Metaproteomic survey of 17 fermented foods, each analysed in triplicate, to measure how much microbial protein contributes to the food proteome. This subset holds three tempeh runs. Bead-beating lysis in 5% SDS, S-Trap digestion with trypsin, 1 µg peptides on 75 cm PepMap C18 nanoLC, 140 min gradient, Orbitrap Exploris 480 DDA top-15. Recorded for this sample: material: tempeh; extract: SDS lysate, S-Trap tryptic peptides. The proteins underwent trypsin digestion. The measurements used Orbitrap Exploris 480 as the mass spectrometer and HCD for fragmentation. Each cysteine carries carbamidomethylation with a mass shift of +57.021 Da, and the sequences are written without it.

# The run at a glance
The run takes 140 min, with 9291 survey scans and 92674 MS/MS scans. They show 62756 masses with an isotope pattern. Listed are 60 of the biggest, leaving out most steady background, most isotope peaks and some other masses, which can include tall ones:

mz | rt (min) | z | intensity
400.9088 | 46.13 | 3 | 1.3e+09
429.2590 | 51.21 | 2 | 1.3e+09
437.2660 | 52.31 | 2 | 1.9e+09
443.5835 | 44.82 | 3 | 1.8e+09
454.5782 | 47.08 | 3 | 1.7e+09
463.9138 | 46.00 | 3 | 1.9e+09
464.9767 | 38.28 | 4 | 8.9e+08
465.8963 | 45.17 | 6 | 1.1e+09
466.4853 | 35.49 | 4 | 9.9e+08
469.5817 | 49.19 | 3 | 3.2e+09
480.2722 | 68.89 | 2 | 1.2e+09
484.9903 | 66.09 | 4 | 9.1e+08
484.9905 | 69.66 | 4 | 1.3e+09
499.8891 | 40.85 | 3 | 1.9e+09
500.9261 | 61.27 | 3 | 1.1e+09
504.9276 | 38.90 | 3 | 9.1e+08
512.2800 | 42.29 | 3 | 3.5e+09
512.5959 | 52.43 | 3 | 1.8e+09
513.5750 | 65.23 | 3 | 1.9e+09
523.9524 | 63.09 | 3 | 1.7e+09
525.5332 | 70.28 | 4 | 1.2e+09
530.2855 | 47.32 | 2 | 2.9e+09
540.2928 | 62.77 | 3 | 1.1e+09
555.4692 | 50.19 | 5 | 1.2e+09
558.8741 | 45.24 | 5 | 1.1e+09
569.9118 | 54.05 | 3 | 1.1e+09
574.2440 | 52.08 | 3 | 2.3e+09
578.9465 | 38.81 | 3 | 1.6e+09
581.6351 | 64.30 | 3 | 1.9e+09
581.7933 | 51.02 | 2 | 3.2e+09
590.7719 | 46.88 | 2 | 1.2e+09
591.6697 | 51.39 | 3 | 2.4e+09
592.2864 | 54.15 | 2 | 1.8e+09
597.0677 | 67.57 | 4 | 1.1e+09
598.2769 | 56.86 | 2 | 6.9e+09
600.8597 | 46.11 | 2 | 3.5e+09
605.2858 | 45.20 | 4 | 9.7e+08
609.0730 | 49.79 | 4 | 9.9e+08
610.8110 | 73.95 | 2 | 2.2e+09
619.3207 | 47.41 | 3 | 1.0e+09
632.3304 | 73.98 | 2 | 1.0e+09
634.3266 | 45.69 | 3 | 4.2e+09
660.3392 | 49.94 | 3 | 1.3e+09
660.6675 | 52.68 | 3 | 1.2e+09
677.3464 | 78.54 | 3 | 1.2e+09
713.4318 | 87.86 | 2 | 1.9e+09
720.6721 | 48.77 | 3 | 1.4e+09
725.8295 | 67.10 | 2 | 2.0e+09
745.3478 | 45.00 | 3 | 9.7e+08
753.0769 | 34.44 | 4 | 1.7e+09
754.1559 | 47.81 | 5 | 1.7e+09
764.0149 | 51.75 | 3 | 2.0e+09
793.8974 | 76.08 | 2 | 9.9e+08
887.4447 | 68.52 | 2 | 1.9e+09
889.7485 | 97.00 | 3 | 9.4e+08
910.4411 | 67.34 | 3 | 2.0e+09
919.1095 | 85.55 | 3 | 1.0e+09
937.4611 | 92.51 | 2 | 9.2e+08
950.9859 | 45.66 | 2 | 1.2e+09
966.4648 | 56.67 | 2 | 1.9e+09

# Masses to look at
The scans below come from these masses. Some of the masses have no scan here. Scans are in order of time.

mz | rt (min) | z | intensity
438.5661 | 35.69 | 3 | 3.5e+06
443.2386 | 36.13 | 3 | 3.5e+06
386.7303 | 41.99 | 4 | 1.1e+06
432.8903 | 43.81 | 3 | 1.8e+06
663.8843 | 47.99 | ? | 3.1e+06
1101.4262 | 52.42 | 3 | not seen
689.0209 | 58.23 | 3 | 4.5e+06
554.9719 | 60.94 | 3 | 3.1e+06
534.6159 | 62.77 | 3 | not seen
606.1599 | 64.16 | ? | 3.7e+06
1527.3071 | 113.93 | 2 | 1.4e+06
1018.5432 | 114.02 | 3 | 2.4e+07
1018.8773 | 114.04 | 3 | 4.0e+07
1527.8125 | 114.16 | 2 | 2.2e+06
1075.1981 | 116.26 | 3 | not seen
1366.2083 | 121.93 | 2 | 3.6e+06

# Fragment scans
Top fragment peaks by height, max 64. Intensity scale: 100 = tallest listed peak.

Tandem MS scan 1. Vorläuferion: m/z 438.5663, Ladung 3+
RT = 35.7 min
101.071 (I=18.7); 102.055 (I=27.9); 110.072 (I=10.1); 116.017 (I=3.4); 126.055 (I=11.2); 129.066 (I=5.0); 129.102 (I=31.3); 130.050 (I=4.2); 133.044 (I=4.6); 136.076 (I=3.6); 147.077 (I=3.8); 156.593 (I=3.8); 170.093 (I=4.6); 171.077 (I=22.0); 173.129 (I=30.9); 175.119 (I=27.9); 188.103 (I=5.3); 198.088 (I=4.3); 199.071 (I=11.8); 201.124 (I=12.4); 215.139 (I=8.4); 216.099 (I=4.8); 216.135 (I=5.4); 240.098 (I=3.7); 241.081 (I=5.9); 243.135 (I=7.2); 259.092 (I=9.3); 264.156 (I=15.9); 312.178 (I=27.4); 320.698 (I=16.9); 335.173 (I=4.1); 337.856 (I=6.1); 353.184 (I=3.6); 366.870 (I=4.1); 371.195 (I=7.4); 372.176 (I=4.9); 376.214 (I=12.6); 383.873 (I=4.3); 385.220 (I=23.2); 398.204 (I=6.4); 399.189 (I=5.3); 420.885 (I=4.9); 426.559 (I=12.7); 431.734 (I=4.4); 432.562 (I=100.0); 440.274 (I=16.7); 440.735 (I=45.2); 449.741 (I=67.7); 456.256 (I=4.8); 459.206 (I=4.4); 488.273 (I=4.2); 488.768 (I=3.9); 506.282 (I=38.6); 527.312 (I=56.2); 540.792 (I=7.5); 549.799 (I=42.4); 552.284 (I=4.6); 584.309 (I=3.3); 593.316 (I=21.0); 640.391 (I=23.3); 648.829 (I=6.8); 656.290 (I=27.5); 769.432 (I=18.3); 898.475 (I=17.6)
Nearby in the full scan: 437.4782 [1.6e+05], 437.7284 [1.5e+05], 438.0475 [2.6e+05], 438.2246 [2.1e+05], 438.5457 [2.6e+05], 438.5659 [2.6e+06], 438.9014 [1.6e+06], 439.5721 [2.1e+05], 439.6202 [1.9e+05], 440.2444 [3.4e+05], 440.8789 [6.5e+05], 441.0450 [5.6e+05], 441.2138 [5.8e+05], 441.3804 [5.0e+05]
Ion assignments: 175.119 = y1 +R | 312.178 = y2 +H | 156.593 = y2^2 | 440.274 = y3 +K | 264.156 = y4^2 +S | 640.391 = y5 +I | 320.698 = y5^2 | 769.432 = y6 +E | 385.220 = y6^2 | 898.475 = y7 +E | 449.741 = y7^2 | 506.282 = y8^2 +L | 337.856 = y8^3 | 549.799 = y9^2 +S | 366.870 = y9^3 | 593.316 = y10^2 +S | 216.099 = b2 +QS | 376.214 = y6-H2O^2 | 440.735 = y7-H2O^2 | 540.792 = y9-H2O^2 | 584.309 = y10-H2O^2 | 198.088 = b2-H2O | 199.071 = b2-NH3 | 398.204 = b4-H2O | 399.189 = b4-NH3 | 656.290 = b6-H2O | 101.071 = a1 | 188.103 = a2 | 432.562 = precursor-H2O^3 | 173.129 = internal SL-CO | 201.124 = internal SL | 215.139 = internal LE-CO | 216.135 = internal SK | 241.081 = internal EE-H2O | 243.135 = internal LE | 259.092 = internal EE | 372.176 = internal LEE | 459.206 = internal SLEE | 102.055 = imm(E) | 110.072 = imm(H)
Proposed sequence: QSSLEEISKHR
Confidence in the match: 99%

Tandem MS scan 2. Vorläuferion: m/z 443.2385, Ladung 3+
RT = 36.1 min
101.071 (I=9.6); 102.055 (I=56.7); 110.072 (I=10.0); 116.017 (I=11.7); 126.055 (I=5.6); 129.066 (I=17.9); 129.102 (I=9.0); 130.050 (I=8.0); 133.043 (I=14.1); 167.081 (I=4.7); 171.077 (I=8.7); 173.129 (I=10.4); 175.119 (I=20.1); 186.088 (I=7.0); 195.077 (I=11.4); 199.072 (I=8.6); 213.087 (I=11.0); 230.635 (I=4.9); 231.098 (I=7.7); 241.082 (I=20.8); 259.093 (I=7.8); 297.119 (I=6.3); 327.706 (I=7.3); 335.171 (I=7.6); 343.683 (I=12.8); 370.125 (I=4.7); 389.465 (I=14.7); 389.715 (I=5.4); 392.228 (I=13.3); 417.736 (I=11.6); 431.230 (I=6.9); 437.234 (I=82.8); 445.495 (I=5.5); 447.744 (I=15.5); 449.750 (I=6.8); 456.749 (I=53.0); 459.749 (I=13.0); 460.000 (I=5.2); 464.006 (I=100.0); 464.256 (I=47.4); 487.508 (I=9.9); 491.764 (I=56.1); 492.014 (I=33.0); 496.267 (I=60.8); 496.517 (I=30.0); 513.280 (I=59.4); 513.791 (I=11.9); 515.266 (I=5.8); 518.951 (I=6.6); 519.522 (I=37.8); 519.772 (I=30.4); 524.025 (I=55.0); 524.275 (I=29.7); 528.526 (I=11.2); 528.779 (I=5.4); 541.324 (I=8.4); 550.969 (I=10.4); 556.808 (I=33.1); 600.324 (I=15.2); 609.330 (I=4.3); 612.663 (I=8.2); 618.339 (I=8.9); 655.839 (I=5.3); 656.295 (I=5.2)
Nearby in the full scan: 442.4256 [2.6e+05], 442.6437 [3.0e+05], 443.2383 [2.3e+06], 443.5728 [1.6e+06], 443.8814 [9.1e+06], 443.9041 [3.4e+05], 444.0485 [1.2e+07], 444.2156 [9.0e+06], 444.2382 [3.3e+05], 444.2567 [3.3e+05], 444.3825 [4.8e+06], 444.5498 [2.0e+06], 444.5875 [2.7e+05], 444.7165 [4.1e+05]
Against scan 1, the neutral mass is about 14.02 Da heavier. Shared peaks include that scan's y1. Shifted by that mass, divided by the ion's charge: that scan's y5^2 to 327.706, y6^2 to 392.228, y7^2 to 456.749, y9^2 to 556.808, y10^2 to 600.324.
Ion assignments: 175.119 = y1 +R | 541.324 = y4 +SK[Methyl]H | 327.706 = y5^2 +I | 392.228 = y6^2 +E | 456.749 = y7^2 +E | 556.808 = y9^2 +SL | 600.324 = y10^2 +S | 447.744 = y7-H2O^2 | 199.072 = b2-NH3 | 656.295 = b6-H2O | 101.071 = a1 | 437.234 = precursor-H2O^3 | 102.055 = imm(E) | 110.072 = imm(H)
Proposed sequence: QSSLEEISK[Methyl]HR
Confidence in the match: 85%
Other contenders: other (15%)

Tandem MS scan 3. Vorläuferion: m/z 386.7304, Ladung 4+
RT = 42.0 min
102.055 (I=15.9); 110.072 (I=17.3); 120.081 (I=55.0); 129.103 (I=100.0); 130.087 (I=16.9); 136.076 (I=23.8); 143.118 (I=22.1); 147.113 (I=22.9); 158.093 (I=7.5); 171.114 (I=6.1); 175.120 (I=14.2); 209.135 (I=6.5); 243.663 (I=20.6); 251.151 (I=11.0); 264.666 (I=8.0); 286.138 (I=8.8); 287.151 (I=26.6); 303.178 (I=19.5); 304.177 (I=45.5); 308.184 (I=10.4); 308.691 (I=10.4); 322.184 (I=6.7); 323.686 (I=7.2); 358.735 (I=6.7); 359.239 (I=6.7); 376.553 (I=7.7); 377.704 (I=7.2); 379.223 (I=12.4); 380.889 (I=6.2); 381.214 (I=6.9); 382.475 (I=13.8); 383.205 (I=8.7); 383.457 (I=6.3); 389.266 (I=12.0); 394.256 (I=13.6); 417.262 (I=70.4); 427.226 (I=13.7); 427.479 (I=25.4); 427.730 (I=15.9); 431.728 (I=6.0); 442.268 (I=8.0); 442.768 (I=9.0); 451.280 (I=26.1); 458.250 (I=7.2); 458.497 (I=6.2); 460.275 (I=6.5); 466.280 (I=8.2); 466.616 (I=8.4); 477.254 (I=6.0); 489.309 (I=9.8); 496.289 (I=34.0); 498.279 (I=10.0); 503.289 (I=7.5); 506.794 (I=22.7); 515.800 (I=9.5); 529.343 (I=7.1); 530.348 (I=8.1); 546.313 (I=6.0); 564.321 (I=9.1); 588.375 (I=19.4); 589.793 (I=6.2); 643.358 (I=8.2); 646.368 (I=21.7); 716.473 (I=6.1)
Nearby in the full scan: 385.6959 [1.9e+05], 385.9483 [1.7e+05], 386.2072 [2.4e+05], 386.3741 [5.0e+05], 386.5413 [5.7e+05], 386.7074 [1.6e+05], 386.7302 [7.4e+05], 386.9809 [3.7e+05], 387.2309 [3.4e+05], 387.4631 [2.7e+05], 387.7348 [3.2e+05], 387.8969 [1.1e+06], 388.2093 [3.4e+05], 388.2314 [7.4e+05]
Ion assignments: 147.113 = y1 +K | 489.309 = y4 +DKV | 588.375 = y5 +V | 716.473 = y6 +K | 358.735 = y6^2 | 394.256 = y7^2 +A | 451.280 = y8^2 +N | 515.800 = y9^2 +E | 564.321 = y10^2 +P | 376.553 = y10^3 | 466.280 = y12^3 +RL | 304.177 = b2 +FR | 417.262 = b3 +L | 209.135 = b3^2 | 643.358 = b5 +PE | 322.184 = b5^2 | 129.103 = y1-H2O | 130.087 = y1-NH3 | 442.268 = y8-H2O^2 | 442.768 = y8-NH3^2 | 506.794 = y9-H2O^2 | 287.151 = b2-NH3 | 389.266 = a3 | 382.475 = precursor-NH3^4 | 496.289 = internal RLPE | 102.055 = imm(E) | 120.081 = imm(F) | 466.616 = y12^3+i
Proposed sequence: FRLPENAKVDKVK
Confidence in the match: 99%

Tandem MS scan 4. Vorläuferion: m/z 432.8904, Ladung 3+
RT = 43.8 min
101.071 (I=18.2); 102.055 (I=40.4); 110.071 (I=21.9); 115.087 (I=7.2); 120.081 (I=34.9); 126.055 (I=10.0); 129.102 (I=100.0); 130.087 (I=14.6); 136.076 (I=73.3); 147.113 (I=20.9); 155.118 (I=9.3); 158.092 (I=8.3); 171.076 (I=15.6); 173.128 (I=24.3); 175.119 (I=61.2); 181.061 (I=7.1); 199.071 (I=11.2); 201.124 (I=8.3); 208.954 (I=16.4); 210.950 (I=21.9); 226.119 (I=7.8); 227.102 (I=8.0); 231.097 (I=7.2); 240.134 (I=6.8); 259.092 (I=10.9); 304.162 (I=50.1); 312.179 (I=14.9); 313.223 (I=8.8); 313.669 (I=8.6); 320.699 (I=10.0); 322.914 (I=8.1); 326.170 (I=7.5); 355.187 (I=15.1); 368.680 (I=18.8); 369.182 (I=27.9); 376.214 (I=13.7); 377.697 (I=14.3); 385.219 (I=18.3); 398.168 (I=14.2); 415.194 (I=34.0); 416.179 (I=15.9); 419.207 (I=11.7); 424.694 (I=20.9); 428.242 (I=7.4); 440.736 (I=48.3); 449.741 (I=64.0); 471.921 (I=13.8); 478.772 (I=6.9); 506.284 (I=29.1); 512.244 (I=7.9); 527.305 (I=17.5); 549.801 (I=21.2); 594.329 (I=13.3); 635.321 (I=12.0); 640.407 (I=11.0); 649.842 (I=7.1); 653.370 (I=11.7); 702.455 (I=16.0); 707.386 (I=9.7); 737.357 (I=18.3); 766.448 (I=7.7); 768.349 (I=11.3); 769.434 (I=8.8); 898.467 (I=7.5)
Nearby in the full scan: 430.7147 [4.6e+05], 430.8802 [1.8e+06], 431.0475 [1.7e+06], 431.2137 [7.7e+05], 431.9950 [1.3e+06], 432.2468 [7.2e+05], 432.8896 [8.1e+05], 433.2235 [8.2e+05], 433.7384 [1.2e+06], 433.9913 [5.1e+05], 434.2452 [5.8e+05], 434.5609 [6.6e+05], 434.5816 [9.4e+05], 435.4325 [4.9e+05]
Against scan 1, this peptide measures about 17.03 Da lighter. Shared peaks include that scan's y2, y5^2, y6, y6^2, y7, y7^2, y8^2 and y9^2. Moved by the same mass: scan 1's b2 to 199.071.
Ion assignments: 175.119 = y1 +R | 312.179 = y2 +H | 527.305 = y4 +SK | 320.699 = y5^2 +I | 769.434 = y6 +E | 385.219 = y6^2 | 898.467 = y7 +E | 449.741 = y7^2 | 506.284 = y8^2 +L | 549.801 = y9^2 +S | 199.071 = b2 +[Gln->pyro-Glu]-QS | 158.092 = y1-NH3 | 376.214 = y6-H2O^2 | 440.736 = y7-H2O^2 | 181.061 = b2-H2O | 171.076 = a2 | 101.071 = imm(Q) | 102.055 = imm(E) | 110.071 = imm(H)
Proposed sequence: [Gln->pyro-Glu]-QSSLEEISKHR
Confidence in the match: 99%

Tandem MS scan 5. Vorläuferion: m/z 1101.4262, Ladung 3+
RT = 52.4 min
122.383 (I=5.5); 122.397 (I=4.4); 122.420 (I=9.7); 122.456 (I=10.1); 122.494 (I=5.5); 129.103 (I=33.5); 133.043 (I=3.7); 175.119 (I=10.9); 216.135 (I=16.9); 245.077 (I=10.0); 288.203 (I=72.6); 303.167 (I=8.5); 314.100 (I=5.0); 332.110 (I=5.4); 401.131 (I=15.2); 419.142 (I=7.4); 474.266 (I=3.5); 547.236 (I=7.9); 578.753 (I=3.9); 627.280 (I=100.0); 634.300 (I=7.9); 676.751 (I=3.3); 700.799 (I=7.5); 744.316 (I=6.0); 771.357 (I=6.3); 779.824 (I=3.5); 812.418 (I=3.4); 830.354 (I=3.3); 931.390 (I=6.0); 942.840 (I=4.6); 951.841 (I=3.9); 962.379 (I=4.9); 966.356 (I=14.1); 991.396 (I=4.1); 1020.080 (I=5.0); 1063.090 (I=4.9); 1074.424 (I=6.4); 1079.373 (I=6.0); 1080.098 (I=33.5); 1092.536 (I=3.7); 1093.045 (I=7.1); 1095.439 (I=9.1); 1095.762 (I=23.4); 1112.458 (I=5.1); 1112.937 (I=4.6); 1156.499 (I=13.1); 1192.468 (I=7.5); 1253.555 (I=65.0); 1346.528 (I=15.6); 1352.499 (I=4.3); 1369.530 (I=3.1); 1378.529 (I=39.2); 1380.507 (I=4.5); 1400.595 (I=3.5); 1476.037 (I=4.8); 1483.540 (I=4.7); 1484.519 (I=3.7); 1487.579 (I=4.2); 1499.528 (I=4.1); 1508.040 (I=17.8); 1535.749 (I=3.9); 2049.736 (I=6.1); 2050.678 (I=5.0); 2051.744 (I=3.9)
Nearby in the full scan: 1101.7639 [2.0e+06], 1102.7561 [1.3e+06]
Ion assignments: 175.119 = y1 +R | 288.203 = y2 +I | 474.266 = y4 +AD | 634.300 = y5 +C | 771.357 = y6 +H | 931.390 = y7 +C | 1156.499 = y9 +PQ | 578.753 = y9^2 | 1253.555 = y10 +P | 627.280 = y10^2 | 1400.595 = y11 +M[Oxidation] | 700.799 = y11^2 | 744.316 = y12^2 +S | 779.824 = y13^2 +A | 830.354 = y14^2 +T | 1112.458 = y18^2 | 1378.529 = y22^2 | 1063.090 = y26^3 | 245.077 = b2 +DE | 332.110 = b3 +S | 419.142 = b4 +S | 547.236 = b5 +K | 1079.373 = b9 | 1192.468 = b10 +L | 1352.499 = b11 +C | 676.751 = b11^2 | 1483.540 = b12 +M | 951.841 = b16^2 | 2049.736 = b17 +M[Oxidation] | 1508.040 = b25^2 | 1346.528 = y22-CH4SO^2 | 1369.530 = y22-H2O^2 | 314.100 = b3-H2O | 401.131 = b4-H2O | 942.840 = b16-H2O^2 | 1499.528 = b25-NH3^2 | 1080.098 = precursor-CH4SO^3 | 1095.439 = precursor-H2O^3 | 1095.762 = precursor-NH3^3 | 216.135 = internal SK | 303.167 = internal SSK | 133.043 = imm(C(cam))
Proposed sequence: DESSKPCCDLCMCTASM[Oxidation]PPQCHCADIR
Confidence in the match: 99%

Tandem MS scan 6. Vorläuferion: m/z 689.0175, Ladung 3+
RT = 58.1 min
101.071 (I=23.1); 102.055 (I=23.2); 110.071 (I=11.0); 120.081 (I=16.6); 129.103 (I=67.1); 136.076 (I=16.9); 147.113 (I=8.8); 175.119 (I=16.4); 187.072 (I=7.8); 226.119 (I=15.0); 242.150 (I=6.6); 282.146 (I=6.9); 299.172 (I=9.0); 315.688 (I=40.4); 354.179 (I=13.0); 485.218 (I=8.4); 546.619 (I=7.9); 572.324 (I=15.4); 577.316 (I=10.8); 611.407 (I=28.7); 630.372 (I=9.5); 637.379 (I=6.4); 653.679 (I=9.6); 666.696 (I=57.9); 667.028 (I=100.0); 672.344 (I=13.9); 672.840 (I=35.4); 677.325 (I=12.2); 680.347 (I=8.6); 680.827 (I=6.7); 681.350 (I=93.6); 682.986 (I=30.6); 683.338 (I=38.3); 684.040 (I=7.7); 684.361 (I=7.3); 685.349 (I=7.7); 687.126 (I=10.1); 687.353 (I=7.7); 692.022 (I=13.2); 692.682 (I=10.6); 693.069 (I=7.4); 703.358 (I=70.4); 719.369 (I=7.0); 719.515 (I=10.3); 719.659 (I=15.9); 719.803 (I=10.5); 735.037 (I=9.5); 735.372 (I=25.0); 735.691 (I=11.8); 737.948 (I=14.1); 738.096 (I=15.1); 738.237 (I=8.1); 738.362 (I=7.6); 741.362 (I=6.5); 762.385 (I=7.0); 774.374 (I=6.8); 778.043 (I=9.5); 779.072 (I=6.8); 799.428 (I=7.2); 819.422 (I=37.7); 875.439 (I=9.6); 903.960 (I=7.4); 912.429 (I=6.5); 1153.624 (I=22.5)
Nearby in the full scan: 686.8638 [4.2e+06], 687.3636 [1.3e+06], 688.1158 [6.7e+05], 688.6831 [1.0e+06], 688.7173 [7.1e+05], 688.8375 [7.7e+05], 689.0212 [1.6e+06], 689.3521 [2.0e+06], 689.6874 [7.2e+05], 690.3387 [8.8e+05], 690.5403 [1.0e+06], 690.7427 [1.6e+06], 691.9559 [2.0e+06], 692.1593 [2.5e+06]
Ion assignments: 147.113 = y1 +K | 799.428 = y7 | 1153.624 = y11 | 577.316 = y11^2 | 819.422 = y15^2 | 187.072 = b2 +EG | 912.429 = b8 | 129.103 = y1-H2O | 762.385 = y14-NH3^2 | 282.146 = b3-H2O | 102.055 = a1 | 683.338 = precursor-NH3^3 | 101.071 = imm(Q) | 110.071 = imm(H)
Proposed sequence: EGLQPQQMPASVHSSLVEK
Confidence in the match: 90%

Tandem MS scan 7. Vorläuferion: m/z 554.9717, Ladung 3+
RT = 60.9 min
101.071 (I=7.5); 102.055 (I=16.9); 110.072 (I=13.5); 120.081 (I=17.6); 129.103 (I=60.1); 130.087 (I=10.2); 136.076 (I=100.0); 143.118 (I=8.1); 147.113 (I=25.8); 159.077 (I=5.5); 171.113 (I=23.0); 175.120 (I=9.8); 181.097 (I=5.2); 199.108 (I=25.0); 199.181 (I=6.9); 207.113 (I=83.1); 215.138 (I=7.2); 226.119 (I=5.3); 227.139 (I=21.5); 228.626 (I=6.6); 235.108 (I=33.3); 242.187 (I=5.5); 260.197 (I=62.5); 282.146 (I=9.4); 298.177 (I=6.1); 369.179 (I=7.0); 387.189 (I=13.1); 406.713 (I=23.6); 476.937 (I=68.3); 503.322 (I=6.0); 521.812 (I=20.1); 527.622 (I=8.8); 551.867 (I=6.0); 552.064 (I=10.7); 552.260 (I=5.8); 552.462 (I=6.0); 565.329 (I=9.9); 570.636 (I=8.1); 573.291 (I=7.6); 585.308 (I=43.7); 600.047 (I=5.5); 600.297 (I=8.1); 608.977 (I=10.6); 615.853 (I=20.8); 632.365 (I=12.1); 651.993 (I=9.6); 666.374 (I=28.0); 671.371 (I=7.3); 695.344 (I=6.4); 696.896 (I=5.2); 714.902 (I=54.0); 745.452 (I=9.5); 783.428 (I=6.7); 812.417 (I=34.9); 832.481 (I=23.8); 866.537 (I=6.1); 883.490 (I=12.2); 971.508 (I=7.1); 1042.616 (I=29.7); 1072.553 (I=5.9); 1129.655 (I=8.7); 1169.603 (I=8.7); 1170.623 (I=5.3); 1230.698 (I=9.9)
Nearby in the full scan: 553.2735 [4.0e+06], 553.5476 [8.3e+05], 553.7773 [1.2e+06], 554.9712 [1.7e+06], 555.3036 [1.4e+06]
Ion assignments: 147.113 = y1 +K | 260.197 = y2 +I | 503.322 = y4 +KD | 632.365 = y5 +E | 745.452 = y6 +I | 832.481 = y7 +S | 1042.616 = y9 +PL | 521.812 = y9^2 | 1129.655 = y10 +S | 565.329 = y10^2 | 1230.698 = y11 +T | 615.853 = y11^2 | 666.374 = y12^2 +T | 714.902 = y13^2 +P | 476.937 = y13^3 | 235.108 = b2 +YA | 129.103 = y1-H2O | 130.087 = y1-NH3 | 242.187 = y2-H2O | 207.113 = a2 | 171.113 = internal PT-CO | 181.097 = internal PT-H2O | 199.108 = internal PT | 298.177 = internal SPL | 387.189 = internal PTTS | 102.055 = imm(E) | 136.076 = imm(Y)
Proposed sequence: YAPTTSPLSIEKDIK
Confidence in the match: 99%

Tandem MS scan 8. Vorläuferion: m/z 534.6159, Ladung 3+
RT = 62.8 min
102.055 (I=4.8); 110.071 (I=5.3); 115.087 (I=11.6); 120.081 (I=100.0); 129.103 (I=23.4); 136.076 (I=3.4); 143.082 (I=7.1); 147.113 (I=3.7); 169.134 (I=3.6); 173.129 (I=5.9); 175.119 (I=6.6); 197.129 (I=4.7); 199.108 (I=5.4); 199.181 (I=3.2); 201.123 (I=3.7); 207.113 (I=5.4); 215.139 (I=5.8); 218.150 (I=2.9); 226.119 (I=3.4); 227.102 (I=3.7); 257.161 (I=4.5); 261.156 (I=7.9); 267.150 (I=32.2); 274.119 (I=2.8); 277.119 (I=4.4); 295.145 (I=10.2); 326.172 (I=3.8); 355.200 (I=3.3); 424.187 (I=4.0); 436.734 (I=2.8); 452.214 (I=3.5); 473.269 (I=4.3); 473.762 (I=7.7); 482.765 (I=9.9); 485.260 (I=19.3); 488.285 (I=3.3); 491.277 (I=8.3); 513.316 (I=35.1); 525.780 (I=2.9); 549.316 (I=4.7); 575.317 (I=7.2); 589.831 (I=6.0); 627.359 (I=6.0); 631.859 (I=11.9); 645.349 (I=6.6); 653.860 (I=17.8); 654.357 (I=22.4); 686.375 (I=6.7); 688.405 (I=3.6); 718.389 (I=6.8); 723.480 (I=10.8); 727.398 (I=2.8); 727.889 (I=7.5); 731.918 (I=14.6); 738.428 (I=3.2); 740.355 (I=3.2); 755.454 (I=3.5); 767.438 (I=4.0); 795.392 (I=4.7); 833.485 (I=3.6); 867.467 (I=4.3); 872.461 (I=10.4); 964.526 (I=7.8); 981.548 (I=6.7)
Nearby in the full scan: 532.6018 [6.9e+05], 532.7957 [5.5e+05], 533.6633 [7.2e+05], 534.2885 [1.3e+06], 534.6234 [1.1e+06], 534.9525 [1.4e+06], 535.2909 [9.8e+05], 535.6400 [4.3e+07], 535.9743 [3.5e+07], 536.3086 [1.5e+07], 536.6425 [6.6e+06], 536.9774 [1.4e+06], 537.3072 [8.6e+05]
Ion assignments: nothing assigned
Proposed sequence: unassigned

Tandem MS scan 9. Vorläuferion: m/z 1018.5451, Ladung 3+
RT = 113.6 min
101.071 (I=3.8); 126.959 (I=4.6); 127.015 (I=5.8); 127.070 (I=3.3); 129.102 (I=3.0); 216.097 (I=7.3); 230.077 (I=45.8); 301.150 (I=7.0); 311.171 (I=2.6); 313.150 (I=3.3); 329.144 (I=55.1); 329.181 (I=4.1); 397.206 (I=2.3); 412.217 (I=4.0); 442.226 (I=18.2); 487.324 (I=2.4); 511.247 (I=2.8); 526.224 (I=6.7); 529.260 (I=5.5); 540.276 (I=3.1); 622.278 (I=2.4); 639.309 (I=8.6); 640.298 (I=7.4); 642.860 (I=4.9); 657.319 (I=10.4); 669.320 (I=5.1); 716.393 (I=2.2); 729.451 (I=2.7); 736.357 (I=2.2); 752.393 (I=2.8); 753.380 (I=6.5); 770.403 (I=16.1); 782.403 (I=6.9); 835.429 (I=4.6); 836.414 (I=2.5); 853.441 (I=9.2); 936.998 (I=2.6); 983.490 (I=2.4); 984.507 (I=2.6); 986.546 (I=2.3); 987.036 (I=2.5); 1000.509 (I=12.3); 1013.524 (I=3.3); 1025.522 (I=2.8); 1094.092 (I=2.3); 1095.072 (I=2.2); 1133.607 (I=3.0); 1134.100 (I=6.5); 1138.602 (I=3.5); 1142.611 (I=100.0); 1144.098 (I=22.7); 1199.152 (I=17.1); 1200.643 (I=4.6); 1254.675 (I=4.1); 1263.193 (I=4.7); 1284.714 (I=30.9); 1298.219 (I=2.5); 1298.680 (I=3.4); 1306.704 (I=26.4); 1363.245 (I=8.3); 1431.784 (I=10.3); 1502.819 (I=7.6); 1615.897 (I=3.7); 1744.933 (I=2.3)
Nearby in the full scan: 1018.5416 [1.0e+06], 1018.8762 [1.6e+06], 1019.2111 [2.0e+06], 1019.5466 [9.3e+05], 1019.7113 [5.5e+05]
Ion assignments: 487.324 = y4 | 729.451 = y6 +IE | 1284.714 = y12 | 642.860 = y12^2 | 1431.784 = y13 +F | 716.393 = y13^2 | 1502.819 = y14 +A | 1615.897 = y15 +L | 1744.933 = y16 +E | 936.998 = y17^2 +Q | 986.546 = y18^2 +V | 1094.092 = y20^2 +SQ | 1142.611 = y21^2 +P | 1199.152 = y22^2 +I | 1263.193 = y23^2 +Q | 1306.704 = y24^2 +S | 1363.245 = y25^2 +I | 230.077 = b2 +DN | 329.144 = b3 +V | 442.226 = b4 +I | 529.260 = b5 +S | 657.319 = b6 +Q | 770.403 = b7 +I | 129.102 = y1-H2O | 1133.607 = y21-H2O^2 | 1134.100 = y21-NH3^2 | 1254.675 = y23-NH3^2 | 511.247 = b5-H2O | 639.309 = b6-H2O | 640.298 = b6-NH3 | 752.393 = b7-H2O | 753.380 = b7-NH3 | 301.150 = a3 | 216.097 = internal SQ | 311.171 = internal ISQ-H2O | 313.150 = internal PSQ | 329.181 = internal ISQ | 412.217 = internal PSQV | 540.276 = internal PSQVQ | 669.320 = internal PSQVQE | 101.071 = imm(Q)
Proposed sequence: DNVISQIPSQVQELAFPGSAKDIENLIK
Confidence in the match: 99%

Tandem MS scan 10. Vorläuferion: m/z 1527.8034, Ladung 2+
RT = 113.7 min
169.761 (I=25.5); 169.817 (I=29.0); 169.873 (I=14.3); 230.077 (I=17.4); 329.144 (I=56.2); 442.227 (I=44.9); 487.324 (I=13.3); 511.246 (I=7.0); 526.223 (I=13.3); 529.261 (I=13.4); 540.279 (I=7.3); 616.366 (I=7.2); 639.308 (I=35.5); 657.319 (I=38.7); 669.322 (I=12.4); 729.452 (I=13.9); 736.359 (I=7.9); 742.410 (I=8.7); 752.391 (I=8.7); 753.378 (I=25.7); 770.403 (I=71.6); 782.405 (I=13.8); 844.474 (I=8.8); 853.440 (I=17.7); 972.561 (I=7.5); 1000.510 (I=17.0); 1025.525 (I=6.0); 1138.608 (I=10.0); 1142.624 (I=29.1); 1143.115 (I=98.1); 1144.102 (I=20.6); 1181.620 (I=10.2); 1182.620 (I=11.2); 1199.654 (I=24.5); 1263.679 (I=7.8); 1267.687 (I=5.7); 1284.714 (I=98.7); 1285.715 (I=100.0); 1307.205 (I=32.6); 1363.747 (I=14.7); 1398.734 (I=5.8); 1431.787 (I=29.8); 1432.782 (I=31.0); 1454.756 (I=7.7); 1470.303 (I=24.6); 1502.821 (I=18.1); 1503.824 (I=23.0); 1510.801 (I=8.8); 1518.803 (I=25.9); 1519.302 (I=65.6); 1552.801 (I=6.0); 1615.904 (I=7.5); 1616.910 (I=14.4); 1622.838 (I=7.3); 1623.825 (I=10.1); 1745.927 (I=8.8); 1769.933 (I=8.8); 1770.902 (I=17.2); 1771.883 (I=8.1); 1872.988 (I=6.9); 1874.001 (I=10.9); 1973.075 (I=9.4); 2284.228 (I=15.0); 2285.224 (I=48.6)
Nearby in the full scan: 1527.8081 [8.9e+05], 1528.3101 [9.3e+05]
Against scan 9, the neutral mass is about 0.98 Da heavier. The peaks in common include scan 9's b6, b7, y4, y6, y12, y13, y14 and y15. Shifted by that mass, divided by the ion's charge: scan 9's y21^2 to 1143.115, y22^2 to 1199.654, y23^2 to 1263.679, y24^2 to 1307.205, y25^2 to 1363.747.
Ion assignments: 487.324 = y4 | 616.366 = y5 +E | 729.452 = y6 +I | 844.474 = y7 +D | 972.561 = y8 +K | 1284.714 = y12 | 1431.787 = y13 +F | 1502.821 = y14 +A | 1615.904 = y15 +L | 1874.001 = y17 +Q[Deamidated]E | 1973.075 = y18 +V | 2285.224 = y21 +PSQ | 1143.115 = y21^2 | 1199.654 = y22^2 +I | 1263.679 = y23^2 +Q | 1307.205 = y24^2 +S | 1363.747 = y25^2 +I | 1470.303 = y27^2 +NV | 230.077 = b2 +DN | 329.144 = b3 +V | 442.227 = b4 +I | 529.261 = b5 +S | 657.319 = b6 +Q | 770.403 = b7 +I | 1181.620 = b11 | 1552.801 = b14 +Q[Deamidated]EL | 1623.825 = b15 +A | 1770.902 = b16 +F | 1454.756 = b27^2 | 1267.687 = y12-NH3 | 511.246 = b5-H2O | 639.308 = b6-H2O | 752.391 = b7-H2O | 753.378 = b7-NH3 | 742.410 = a7 | 1518.803 = precursor-H2O^2 | 1519.302 = precursor-NH3^2 | 1182.620 = b11+i | 1285.715 = y12+i | 1432.782 = y13+i | 1503.824 = y14+i | 1616.910 = y15+i
Proposed sequence: DNVISQIPSQVQ[Deamidated]ELAFPGSAKDIENLIK
Confidence in the match: 85%
Other contenders: other (15%)

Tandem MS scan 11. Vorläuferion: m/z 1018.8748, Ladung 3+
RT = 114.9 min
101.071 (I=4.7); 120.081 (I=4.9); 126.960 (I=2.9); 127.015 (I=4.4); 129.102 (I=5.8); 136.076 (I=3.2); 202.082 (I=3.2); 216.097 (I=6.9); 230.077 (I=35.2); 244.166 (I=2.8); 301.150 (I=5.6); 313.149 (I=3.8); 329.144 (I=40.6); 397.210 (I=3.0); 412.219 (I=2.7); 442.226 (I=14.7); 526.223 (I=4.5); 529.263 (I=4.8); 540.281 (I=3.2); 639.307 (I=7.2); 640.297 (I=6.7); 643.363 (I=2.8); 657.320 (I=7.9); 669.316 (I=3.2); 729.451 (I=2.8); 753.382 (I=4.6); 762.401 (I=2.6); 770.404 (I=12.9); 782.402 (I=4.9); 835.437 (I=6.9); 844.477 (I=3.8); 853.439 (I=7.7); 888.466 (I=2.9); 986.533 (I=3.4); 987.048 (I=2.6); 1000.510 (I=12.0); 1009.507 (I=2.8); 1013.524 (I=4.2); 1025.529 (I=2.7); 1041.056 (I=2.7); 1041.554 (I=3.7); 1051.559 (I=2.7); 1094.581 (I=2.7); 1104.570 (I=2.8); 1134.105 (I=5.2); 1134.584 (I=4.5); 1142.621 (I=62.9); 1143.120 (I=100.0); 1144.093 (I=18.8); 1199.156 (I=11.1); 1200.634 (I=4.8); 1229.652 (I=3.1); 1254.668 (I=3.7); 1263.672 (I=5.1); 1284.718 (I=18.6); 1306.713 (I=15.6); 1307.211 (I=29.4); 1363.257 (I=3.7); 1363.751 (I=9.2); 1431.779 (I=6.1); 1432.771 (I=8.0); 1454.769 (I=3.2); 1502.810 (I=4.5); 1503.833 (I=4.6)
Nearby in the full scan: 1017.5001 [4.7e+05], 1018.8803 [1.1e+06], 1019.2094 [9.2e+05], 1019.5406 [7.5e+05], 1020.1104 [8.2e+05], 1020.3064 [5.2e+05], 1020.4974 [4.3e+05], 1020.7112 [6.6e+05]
Ion assignments: 244.166 = y4^2 | 729.451 = y6 +IE | 844.477 = y7 +D | 1284.718 = y12 | 1431.779 = y13 +F | 1502.810 = y14 +A | 986.533 = y18^2 | 1142.621 = y21^2 +PSQ | 1199.156 = y22^2 +I | 1306.713 = y24^2 +SQ | 1363.257 = y25^2 +I | 230.077 = b2 +DN | 329.144 = b3 +V | 442.226 = b4 +I | 529.263 = b5 +S | 657.320 = b6 +Q | 770.404 = b7 +I | 129.102 = y1-H2O | 1041.554 = y19-H2O^2 | 1134.105 = y21-NH3^2 | 1254.668 = y23-NH3^2 | 639.307 = b6-H2O | 640.297 = b6-NH3 | 753.382 = b7-NH3 | 202.082 = a2 | 301.150 = a3 | 216.097 = internal SQ | 313.149 = internal PSQ | 412.219 = internal PSQV | 540.281 = internal PSQVQ | 669.316 = internal PSQVQE | 101.071 = imm(Q) | 120.081 = imm(F) | 1143.120 = y21^2+i | 1307.211 = y24^2+i | 1363.751 = y25^2+i | 1432.771 = y13+i
Proposed sequence: DNVISQIPSQVQELAFPGSAKDIENLIK picked at isotope +1
Confidence in the match: 50%
Other contenders: DNVISQIPSQ[Deamidated]VQELAFPGSAKDIENLIK (25%); DNVISQIPSQVQ[Deamidated]ELAFPGSAKDIENLIK (15%)

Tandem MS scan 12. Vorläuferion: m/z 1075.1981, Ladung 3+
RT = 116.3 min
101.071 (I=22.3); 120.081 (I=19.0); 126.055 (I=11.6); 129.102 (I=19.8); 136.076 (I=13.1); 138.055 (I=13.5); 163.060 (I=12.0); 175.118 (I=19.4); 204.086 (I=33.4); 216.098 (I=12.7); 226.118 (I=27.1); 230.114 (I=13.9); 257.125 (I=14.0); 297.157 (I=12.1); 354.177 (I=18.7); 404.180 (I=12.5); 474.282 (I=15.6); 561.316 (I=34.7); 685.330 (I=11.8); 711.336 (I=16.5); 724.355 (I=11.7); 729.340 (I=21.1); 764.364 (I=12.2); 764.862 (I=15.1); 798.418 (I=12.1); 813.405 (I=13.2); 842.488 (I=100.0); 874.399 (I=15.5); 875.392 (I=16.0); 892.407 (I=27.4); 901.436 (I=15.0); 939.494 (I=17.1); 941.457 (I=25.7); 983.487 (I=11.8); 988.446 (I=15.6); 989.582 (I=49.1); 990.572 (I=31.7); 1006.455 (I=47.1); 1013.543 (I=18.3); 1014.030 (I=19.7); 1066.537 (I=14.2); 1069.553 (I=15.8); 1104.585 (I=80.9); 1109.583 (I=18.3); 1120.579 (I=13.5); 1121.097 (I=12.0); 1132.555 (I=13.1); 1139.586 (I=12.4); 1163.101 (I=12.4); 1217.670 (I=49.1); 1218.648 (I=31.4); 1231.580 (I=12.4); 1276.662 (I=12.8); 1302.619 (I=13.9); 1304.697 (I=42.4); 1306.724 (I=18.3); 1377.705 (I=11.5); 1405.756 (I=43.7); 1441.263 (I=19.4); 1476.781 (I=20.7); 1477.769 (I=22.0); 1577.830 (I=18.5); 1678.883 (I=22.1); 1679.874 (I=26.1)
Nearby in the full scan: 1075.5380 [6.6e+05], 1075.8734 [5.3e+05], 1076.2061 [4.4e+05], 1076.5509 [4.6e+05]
Ion assignments: 175.118 = y1 +R | 474.282 = y3 +WL | 561.316 = y4 +S | 842.488 = y7 +PAL | 1104.585 = y9 +DF | 1217.670 = y10 +L | 1304.697 = y11 +S | 1405.756 = y12 +T | 1476.781 = y13 +A | 1577.830 = y14 +T | 1678.883 = y15 +T | 1109.583 = y21^2 | 230.114 = b2 +QT | 404.180 = b4 +SS | 729.340 = b7 +PDI | 892.407 = b8 +Y | 1006.455 = b9 +N | 1231.580 = b11 +PQ | 1302.619 = b12 +A | 711.336 = b7-H2O | 874.399 = b8-H2O | 875.392 = b8-NH3 | 988.446 = b9-H2O | 101.071 = a1 | 216.098 = internal AGS | 226.118 = internal PQ | 257.125 = internal QAG | 297.157 = internal PQA | 354.177 = internal PQAG | 120.081 = imm(F) | 136.076 = imm(Y) | 1679.874 = y15+i
Proposed sequence: QTSSPDIYNPQAGSVTTATSLDFPALSWLR
Confidence in the match: 99%

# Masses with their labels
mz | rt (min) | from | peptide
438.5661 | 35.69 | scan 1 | QSSLEEISKHR
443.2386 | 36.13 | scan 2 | QSSLEEISK[Methyl]HR
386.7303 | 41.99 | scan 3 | FRLPENAKVDKVK
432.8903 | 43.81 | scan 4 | [Gln->pyro-Glu]-QSSLEEISKHR
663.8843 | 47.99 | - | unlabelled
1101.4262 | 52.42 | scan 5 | DESSKPCCDLCMCTASM[Oxidation]PPQCHCADIR
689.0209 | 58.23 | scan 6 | EGLQPQQMPASVHSSLVEK
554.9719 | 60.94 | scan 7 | YAPTTSPLSIEKDIK
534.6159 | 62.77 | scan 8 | unlabelled
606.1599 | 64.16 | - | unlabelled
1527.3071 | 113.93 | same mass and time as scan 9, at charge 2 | DNVISQIPSQVQELAFPGSAKDIENLIK
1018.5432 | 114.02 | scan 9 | DNVISQIPSQVQELAFPGSAKDIENLIK
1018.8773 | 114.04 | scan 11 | DNVISQIPSQVQELAFPGSAKDIENLIK picked at isotope +1 (modification uncertain)
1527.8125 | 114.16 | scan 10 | DNVISQIPSQVQ[Deamidated]ELAFPGSAKDIENLIK
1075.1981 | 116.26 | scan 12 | QTSSPDIYNPQAGSVTTATSLDFPALSWLR
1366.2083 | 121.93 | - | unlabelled